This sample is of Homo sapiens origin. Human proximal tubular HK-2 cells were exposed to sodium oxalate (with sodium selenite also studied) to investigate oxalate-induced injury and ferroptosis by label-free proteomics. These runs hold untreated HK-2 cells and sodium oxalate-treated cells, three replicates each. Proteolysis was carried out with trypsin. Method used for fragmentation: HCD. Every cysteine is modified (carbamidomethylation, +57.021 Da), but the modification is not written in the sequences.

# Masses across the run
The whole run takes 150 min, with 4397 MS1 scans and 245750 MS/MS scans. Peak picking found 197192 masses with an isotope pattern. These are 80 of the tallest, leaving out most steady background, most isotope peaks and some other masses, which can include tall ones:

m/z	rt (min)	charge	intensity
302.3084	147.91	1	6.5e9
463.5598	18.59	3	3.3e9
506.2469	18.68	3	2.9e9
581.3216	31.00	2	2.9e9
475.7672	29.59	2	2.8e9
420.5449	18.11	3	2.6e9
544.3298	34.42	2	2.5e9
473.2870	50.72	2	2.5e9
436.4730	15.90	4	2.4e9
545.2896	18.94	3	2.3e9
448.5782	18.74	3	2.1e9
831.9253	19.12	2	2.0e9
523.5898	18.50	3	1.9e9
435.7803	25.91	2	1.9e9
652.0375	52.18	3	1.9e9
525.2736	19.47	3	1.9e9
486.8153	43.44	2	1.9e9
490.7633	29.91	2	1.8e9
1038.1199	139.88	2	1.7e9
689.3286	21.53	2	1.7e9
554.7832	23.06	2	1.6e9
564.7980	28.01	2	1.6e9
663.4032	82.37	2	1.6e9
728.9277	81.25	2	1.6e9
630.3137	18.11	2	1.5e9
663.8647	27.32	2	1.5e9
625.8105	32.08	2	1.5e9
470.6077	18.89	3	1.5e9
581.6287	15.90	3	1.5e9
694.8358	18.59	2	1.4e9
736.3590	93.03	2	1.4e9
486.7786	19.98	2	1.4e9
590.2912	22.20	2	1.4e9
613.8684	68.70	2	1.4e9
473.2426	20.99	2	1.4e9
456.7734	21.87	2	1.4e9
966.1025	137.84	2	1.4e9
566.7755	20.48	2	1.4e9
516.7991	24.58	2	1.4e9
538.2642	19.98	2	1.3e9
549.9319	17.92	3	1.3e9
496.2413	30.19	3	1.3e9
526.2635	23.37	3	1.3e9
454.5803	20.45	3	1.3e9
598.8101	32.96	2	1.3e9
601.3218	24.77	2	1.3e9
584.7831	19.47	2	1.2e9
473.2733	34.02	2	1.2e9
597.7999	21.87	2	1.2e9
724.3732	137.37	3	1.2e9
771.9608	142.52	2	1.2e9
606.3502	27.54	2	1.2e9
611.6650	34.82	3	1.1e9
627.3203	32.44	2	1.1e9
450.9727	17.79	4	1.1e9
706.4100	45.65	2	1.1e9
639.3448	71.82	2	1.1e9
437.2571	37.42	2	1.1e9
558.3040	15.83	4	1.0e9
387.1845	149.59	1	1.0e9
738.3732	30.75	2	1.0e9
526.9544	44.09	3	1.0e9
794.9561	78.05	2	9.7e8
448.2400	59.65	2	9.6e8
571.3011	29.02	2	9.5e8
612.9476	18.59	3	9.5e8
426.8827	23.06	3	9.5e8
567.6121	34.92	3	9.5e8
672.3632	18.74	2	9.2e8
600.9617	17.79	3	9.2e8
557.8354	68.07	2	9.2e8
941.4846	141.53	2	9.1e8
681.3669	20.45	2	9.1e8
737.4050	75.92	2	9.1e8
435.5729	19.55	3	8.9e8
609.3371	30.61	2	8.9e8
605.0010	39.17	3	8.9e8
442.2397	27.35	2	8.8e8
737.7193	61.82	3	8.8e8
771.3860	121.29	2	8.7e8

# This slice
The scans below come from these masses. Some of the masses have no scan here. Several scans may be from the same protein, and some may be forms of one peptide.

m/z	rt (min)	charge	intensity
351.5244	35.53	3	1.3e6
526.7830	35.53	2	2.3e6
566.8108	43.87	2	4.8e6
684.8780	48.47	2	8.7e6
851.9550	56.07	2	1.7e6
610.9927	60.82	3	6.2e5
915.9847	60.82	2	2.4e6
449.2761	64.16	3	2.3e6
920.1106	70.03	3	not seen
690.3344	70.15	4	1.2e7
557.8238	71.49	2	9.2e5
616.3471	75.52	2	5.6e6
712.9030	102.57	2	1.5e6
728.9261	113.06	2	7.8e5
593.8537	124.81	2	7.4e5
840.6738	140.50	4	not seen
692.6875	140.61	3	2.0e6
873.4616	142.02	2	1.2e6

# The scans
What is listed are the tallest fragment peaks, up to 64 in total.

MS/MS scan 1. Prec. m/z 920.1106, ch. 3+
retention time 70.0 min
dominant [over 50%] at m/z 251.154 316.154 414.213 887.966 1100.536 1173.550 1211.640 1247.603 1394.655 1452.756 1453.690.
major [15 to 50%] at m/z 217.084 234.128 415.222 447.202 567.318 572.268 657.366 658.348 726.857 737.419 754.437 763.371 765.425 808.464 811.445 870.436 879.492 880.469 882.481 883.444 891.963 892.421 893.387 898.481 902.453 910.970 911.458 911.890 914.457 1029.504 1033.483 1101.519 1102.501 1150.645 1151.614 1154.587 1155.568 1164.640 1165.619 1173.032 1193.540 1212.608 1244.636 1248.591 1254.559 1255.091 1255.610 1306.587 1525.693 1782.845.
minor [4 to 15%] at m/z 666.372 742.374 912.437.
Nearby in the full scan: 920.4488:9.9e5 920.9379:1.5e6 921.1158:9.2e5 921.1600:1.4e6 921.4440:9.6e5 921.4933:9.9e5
Ranked matches:
1. LHYPMVEYCIPTTSGEDVRDFTK [fairly high, 90%]
Fragment assignments:
ion	m/z
b3	414.213
b2	251.154
b20-H2O^2	1173.550
y20^2	1173.032
y21^2	1254.559
y13^2	726.857
y6	765.425
y7	880.469
b10	1306.587
b8	1033.483
Likely interfering peptide: SEVMFFADATSHLEEK/2 at m/z 920.94, with y6 742.374, y8 914.457, y12 1394.655, y13 1525.693

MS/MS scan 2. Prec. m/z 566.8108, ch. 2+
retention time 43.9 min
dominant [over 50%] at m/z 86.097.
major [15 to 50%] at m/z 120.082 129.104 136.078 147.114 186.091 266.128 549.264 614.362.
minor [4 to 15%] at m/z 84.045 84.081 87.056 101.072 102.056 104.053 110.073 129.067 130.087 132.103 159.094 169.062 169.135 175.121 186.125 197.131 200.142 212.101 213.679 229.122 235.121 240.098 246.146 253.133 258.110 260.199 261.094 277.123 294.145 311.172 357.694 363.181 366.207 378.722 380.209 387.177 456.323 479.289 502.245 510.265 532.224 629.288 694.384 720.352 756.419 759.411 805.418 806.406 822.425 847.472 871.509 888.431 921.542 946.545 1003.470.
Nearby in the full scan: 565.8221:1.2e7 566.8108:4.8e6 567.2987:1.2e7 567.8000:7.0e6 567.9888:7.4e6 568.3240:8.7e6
Ranked matches:
1. NPVQALSEFK [high, 98%]
Fragment assignments:
ion	m/z
Imm-L/I	86.097
Imm-F	120.082
y1	147.114
Imm-K-NH3	84.081
b5	510.265
Imm-E	102.056
a1	87.056
y7	822.425
y7-NH3	805.418
b2	212.101
Imm-E-H2O	84.045
Imm-Q	101.072
y1-NH3	130.087
b3-NH3	294.145
y6	694.384
b3	311.172

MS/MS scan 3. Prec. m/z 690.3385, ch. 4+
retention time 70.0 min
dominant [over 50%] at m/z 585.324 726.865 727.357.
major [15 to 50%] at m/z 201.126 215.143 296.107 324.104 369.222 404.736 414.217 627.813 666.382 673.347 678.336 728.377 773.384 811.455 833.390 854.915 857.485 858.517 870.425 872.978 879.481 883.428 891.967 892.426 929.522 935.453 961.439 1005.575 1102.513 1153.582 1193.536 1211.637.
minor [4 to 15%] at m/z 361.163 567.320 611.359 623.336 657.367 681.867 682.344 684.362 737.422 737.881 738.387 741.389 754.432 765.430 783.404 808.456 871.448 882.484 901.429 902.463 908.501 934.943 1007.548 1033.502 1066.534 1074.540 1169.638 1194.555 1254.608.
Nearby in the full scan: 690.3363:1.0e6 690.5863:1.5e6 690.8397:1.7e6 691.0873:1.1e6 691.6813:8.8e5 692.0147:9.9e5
Same neutral mass as scan 1, in a different charge state and at about the same time. The peaks in common include scan 1's b3, b8, y6 and y13^2.
Ranked matches:
1. LHYPMVEYCIPTTSGEDVRDFTK [fairly high, 90%]
Fragment assignments:
ion	m/z
y13^2	726.865
b7	870.425
y15-NH3^2	854.915
b9	1193.536
y12^2	678.336
y10	1153.582
b3	414.217
y11^2	627.813
y11	1254.608
b6	741.389
b8	1033.502
y14^2	783.404
y9	1066.534
y6	765.430

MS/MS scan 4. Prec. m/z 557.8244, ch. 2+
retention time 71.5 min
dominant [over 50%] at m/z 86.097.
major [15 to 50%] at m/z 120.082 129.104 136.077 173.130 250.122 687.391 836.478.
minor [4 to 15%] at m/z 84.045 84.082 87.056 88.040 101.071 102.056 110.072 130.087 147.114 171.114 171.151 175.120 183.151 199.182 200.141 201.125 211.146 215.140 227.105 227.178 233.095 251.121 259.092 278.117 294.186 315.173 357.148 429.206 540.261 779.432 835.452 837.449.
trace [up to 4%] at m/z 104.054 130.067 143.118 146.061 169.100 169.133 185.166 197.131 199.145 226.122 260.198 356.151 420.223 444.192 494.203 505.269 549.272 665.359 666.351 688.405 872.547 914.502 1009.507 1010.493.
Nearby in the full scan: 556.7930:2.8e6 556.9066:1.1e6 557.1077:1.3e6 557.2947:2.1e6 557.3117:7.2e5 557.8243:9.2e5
Ranked matches:
1. SLNLPAVSWK [very low, 35%]
2. LSNLPGWSLK [very low, 5%]
Fragment assignments (first sequence):
ion	m/z
Imm-L/I	86.097
a2	173.130
y1-H2O	129.104
y6	687.391
y1	147.114
Imm-K-NH3	84.082
Imm-N	87.056
b2	201.125
b3	315.173
y1-NH3	130.087
y3	420.223
y8	914.502

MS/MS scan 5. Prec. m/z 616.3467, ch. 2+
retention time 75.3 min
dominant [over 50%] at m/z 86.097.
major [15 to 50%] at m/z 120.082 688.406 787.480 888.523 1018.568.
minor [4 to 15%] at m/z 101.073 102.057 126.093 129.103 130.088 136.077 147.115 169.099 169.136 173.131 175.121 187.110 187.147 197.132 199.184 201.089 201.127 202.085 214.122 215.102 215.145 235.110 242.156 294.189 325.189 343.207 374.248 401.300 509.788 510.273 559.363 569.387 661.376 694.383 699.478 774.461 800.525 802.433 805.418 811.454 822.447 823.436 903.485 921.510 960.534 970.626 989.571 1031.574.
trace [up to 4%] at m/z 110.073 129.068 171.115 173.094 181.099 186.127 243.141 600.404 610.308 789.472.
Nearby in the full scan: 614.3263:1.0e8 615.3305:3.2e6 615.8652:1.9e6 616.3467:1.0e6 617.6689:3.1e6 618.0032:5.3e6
Relative to scan 2, the neutral mass is about 99.07 Da heavier. The peaks in common include scan 2's y1 and y6. Shifted by that mass: that scan's y7 to 921.510 (y8 here).
Ranked matches:
1. VNPVQALSEFK [high, 99%]
Fragment assignments:
ion	m/z
Imm-L/I	86.097
Imm-F	120.082
y9	1018.568
y1-H2O	129.103
y9^2	509.788
y1	147.115
y7	822.447
b2	214.122
internal PVQ	325.189
Imm-Q	101.073
y7-NH3	805.418
y2	294.189
y6	694.383
Imm-E	102.057
y1-NH3	130.088
y8	921.510
a2	186.127

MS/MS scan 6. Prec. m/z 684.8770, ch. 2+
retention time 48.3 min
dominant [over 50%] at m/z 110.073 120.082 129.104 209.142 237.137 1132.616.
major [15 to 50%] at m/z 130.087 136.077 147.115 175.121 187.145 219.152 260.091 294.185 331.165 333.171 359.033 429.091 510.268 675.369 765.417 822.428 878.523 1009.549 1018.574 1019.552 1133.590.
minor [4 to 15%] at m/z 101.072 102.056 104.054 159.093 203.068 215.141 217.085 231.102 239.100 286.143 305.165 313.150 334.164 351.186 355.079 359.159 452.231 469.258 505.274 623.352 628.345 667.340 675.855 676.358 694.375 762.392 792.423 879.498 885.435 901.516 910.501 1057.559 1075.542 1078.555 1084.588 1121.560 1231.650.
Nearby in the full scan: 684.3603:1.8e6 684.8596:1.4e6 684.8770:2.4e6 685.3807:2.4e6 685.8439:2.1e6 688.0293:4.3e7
Compared with scan 5, this peptide measures about 137.06 Da heavier. Recurring here: scan 5's y1, y2, y6, y7 and y9. Shifted by that mass: that scan's b2 to 351.186 (b3 here).
Ranked matches:
1. HVNPVQALSEFK [high, 99%]
Fragment assignments:
ion	m/z
Imm-H	110.073
a2	209.142
Imm-F	120.082
b2	237.137
y1-H2O	129.104
y10	1132.616
y1	147.115
b3-H2O	333.171
y9	1018.574
y2	294.185
y1-NH3	130.087
y7	822.428
y4	510.268
b6	675.369
y5	623.352
Imm-E	102.056
b10-H2O	1057.559
precursor-NH3^2	676.358
b3	351.186
y6	694.375
y11	1231.650
b10	1075.542
Imm-Q	101.072
precursor-H2O^2	675.855
internal SE	217.085

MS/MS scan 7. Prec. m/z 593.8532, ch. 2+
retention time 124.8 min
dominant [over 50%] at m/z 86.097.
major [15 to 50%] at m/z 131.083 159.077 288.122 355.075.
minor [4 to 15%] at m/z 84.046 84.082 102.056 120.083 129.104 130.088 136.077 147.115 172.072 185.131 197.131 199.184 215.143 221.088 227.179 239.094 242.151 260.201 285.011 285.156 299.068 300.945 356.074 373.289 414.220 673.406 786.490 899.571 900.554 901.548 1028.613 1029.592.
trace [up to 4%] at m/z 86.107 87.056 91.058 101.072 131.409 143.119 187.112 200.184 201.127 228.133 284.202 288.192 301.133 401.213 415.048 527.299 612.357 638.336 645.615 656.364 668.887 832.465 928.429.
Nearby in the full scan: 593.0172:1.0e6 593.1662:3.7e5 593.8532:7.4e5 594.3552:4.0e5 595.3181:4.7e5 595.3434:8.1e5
Ranked matches:
1. SAELLNWILK [high, 99%]
Fragment assignments:
ion	m/z
Imm-L/I	86.097
a2	131.083
b2	159.077
b3	288.122
y5	673.406
y1	147.115
y6	786.490
y7	899.571
y1-H2O	129.104
y2	260.201
Imm-E	102.056
y8	1028.613
internal LL	227.179
y1-NH3	130.088
Imm-K-NH3	84.082
Imm-E-H2O	84.046
Imm-N	87.056
y5-NH3	656.364
internal NW	301.133
internal LLNW	527.299
internal LN	228.133

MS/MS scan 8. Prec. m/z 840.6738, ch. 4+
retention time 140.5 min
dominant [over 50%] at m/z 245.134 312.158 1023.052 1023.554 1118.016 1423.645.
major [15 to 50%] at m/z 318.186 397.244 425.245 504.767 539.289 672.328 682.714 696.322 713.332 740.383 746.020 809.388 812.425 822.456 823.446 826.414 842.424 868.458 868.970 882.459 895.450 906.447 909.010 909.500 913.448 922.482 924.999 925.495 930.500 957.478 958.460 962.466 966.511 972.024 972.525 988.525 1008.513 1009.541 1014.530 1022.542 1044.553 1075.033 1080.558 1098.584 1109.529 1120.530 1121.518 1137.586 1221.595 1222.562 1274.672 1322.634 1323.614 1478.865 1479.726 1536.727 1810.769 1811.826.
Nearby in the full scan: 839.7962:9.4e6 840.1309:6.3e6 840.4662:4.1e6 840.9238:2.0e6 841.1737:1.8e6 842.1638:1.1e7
Ranked matches:
1. LNQNDQLLSVPDVINCLTTTYDGLEQMHK [fairly high, 90%]
Fragment assignments:
ion	m/z
y19^2	1118.016
internal VPD	312.158
y12	1423.645
b6	713.332
b7	826.414
y11	1322.634
b9-H2O	1008.513
y7	842.424
y9	1120.530
b7-NH3	809.388
internal PDVI	425.245
internal PDVIN	539.289
y13	1536.727
y19-NH3^2	1109.529
y16^2	962.466
y5	672.328
b8-NH3	922.482

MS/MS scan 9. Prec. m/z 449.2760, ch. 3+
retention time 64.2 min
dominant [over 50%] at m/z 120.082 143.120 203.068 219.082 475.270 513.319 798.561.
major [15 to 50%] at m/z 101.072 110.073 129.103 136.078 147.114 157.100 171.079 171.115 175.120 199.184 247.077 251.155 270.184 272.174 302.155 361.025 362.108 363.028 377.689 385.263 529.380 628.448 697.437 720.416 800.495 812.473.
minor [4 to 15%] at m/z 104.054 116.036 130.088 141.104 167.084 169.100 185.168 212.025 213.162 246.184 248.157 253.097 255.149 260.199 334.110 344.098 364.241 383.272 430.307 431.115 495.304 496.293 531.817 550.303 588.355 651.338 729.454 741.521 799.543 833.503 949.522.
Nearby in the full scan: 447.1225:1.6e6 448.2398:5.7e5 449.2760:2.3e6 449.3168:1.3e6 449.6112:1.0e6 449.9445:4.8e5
Ranked matches:
1. GLLLHDAIQIPR [high, 99%]
Fragment assignments:
ion	m/z
a2	143.120
y8^2	475.270
y4	513.319
Imm-H	110.073
y7	812.473
y2	272.174
b2	171.115
y1	175.120
y3	385.263
b7	720.416
Imm-Q	101.072
y6	697.437
y9^2	531.817
y4-NH3	496.293
y2-NH3	255.149
y10^2	588.355
internal LLH	364.241
y8	949.522
b8	833.503

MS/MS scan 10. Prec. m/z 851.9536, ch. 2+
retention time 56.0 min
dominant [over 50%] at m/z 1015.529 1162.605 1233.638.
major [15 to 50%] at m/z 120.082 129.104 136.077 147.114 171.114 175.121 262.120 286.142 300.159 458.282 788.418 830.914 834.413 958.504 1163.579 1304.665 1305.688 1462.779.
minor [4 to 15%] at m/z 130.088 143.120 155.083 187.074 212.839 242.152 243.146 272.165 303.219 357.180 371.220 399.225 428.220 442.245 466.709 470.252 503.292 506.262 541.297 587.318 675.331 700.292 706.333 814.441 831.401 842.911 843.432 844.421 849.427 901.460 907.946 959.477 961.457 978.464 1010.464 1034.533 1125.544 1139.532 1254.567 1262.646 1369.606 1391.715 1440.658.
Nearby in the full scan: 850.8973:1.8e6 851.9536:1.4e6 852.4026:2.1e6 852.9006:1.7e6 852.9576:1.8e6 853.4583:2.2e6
Ranked matches:
1. LGEVAAFGGSNIEPSVR [high, 99%]
Fragment assignments:
ion	m/z
y10	1015.529
y11	1162.605
y12	1233.638
y4	458.282
y13	1304.665
b3	300.159
Imm-F	120.082
y9	958.504
y1	175.121
b2	171.114
internal GEV	286.142
internal FGG	262.120
internal NIE	357.180
y5	587.318
y8-H2O^2	442.245
internal VAA	242.152
y8	901.460
b6	541.297
a2	143.120
b5	470.252
y7	814.441
b4	399.225
internal GE	187.074
a3	272.165
precursor-NH3^2	843.432

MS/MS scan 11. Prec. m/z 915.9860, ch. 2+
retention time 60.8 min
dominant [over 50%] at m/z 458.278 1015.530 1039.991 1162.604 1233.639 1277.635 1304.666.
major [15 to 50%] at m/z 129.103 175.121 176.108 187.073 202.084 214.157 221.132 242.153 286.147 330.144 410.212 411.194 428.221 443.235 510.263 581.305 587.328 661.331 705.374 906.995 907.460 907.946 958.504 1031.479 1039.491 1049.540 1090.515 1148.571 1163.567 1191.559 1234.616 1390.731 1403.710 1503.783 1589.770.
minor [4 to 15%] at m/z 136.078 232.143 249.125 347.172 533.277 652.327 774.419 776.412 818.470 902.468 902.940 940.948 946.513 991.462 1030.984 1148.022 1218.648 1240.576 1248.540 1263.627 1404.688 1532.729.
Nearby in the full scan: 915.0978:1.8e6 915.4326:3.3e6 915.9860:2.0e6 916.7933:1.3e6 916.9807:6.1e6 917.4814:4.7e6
Against scan 10, this peptide measures about 128.06 Da heavier. The peaks in common include scan 10's y1, y4, y5, y9, y10, y11, y12 and y13. Shifted by that mass: that scan's b3 to 428.221 (b4 here).
Ranked matches:
1. QLGEVAAFGGSNIEPSVR [high, 99%]
Fragment assignments:
ion	m/z
y10	1015.530
y11	1162.604
y13	1304.666
y12	1233.639
y4	458.278
precursor-NH3^2	907.460
y1	175.121
a2	214.157
b6-NH3	581.305
y9	958.504
b5-NH3	510.263
b4	428.221
b4-NH3	411.194
b2	242.153
y5	587.328
b4-H2O	410.212
internal GGS	202.084
b7-NH3	652.327
internal AAFG	347.172

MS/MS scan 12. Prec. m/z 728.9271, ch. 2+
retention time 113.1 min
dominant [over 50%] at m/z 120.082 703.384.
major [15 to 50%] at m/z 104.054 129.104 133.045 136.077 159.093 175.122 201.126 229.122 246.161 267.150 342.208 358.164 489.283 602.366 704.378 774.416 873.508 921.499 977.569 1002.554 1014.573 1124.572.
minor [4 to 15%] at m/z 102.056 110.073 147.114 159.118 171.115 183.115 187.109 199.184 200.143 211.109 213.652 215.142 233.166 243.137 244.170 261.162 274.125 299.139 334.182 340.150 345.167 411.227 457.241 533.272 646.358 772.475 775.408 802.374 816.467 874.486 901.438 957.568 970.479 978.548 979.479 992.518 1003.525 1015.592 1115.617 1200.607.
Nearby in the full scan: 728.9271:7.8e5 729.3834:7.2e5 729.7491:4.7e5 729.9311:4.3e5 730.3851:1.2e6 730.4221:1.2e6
Ranked matches:
1. LDLLEGLTGTSLPK [high, 99%]
Fragment assignments:
ion	m/z
b3	342.208
b2	229.122
y9	873.508
y10	1002.554
a2	201.126
y6	602.366
y1-H2O	129.104
Imm-E	102.056
y1	147.114
y11	1115.617
y2	244.170
b2-H2O	211.109
y8	816.467

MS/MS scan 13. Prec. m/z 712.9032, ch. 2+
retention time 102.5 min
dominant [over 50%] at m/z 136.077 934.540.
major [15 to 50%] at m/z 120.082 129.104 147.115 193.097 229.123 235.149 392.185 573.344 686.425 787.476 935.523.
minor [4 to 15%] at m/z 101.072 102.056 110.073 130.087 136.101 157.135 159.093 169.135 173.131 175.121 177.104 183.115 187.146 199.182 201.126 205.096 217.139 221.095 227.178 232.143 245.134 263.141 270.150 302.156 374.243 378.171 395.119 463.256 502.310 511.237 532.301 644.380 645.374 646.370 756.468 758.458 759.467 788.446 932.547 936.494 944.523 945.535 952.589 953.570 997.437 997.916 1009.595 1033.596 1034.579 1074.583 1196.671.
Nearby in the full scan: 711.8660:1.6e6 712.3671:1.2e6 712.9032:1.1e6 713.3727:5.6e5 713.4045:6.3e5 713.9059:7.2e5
Ranked matches:
1. LDYVFTLAQNLK [high, 99%]
Fragment assignments:
ion	m/z
Imm-Y	136.077
y8	934.540
b3	392.185
Imm-F	120.082
y1-H2O	129.104
y7	787.476
y5	573.344
b2	229.123
y6	686.425
y1	147.115
y9	1033.596
Imm-Q	101.072
y3	374.243
internal DYV	378.171
a2	201.126
y10	1196.671
y4	502.310
internal YV	263.141
y1-NH3	130.087

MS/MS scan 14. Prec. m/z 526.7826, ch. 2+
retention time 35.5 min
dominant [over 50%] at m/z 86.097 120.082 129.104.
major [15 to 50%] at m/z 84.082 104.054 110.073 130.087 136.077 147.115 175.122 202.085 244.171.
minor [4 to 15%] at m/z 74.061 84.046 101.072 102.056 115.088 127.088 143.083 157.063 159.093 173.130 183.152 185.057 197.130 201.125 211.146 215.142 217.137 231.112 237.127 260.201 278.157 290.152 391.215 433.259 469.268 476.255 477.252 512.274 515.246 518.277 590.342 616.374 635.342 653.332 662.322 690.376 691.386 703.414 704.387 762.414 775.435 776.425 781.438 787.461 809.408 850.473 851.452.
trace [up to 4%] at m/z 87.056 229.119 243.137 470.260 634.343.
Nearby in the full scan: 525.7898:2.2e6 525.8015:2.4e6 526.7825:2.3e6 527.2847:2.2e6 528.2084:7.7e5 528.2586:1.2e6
Ranked matches:
1. DGVKDFLMK [high, 99%]
Fragment assignments:
ion	m/z
Imm-L/I	86.097
Imm-F	120.082
y1-H2O	129.104
y1	147.115
Imm-K-NH3	84.082
y1-NH3	130.087
Imm-M	104.054
y8^2	469.268
y6	781.438
y2	278.157
y5	653.332
precursor-NH3^2	518.277
b6	662.322
y6^2	391.215
b5	515.246

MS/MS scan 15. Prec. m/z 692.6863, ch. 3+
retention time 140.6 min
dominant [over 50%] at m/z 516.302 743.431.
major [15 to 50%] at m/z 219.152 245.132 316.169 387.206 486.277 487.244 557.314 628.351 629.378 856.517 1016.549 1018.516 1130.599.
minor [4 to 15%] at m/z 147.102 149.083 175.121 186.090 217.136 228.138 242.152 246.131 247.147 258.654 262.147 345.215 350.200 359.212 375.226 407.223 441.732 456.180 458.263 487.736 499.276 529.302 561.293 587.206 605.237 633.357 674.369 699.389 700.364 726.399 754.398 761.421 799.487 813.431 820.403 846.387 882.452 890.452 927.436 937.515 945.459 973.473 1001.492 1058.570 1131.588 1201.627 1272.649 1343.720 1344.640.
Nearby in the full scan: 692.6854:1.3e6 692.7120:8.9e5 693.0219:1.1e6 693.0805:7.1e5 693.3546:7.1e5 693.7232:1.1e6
Ranked matches:
1. ETDQMLQVLQESLGELDK [fairly high, 90%]
Fragment assignments:
ion	m/z
y9	1018.516
y4-NH3	487.244
y8	890.452
y10	1131.588
y5	561.293
y7	761.421
y9-NH3	1001.492
b8	945.459
b7	846.387
b5-H2O	587.206
y6	674.369
b4-H2O	456.180
b5	605.237
b8-H2O	927.436
y3	375.226

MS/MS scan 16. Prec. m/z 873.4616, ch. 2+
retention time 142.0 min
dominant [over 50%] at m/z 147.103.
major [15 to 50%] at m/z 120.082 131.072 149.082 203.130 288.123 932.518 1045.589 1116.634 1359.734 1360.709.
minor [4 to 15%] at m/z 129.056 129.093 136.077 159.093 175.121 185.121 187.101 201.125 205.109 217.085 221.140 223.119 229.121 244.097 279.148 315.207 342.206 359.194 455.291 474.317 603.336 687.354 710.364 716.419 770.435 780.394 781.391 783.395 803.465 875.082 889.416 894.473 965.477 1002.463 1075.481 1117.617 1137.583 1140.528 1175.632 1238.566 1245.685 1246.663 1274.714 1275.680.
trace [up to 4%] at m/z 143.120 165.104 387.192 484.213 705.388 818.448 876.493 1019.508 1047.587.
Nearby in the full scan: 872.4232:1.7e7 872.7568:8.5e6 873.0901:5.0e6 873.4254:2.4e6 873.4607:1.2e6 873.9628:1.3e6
Ranked matches:
1. TDAVNEALESLESVLR [high, 99%]
Fragment assignments:
ion	m/z
b3	288.123
y12	1359.734
y8	932.518
y10	1116.634
y9	1045.589
y7	803.465
b2	217.085
y11	1245.685
y1	175.121
y4	474.317
a4	359.194
y5	603.336
y6	716.419
b5-NH3	484.213
b4	387.192

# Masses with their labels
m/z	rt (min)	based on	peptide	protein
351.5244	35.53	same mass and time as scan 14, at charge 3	DGVKDFLMK	UTRN
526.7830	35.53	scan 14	DGVKDFLMK	UTRN
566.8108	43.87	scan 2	NPVQALSEFK	CTNNA1
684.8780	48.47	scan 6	HVNPVQALSEFK	CTNNA1
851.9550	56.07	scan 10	LGEVAAFGGSNIEPSVR	UTRN
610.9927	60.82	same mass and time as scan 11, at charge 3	QLGEVAAFGGSNIEPSVR	UTRN
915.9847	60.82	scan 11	QLGEVAAFGGSNIEPSVR	UTRN
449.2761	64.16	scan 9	GLLLHDAIQIPR	UTRN
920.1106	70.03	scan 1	LHYPMVEYCIPTTSGEDVRDFTK	UTRN
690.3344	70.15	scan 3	LHYPMVEYCIPTTSGEDVRDFTK	UTRN
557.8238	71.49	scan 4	SLNLPAVSWK (only a guess)	CTNNA1, if the peptide is right
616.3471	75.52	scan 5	VNPVQALSEFK	CTNNA1
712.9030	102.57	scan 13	LDYVFTLAQNLK	UTRN
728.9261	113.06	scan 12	LDLLEGLTGTSLPK	UTRN
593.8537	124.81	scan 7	SAELLNWILK	UTRN
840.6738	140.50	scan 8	LNQNDQLLSVPDVINCLTTTYDGLEQMHK	UTRN
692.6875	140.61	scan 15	ETDQMLQVLQESLGELDK	UTRN
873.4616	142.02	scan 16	TDAVNEALESLESVLR	UTRN

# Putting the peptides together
- Scans 1, 3, 7, 8, 9, 10, 11, 12, 13, 14, 15 and 16: 11 peptides of Utrophin (UTRN, P46939). These scans cover residues 67-80, 696-705, 1033-1041, 1266-1281, 1341-1358, 2283-2294, 2895-2923, 2992-3021 and 3109-3131 of its 3433 residues.
- Scans 2, 5 and 6: 3 peptides of Catenin alpha-1 (CTNNA1, P35221). These scans cover residues 890-901 of its 906 residues. Scan 4 may belong here too.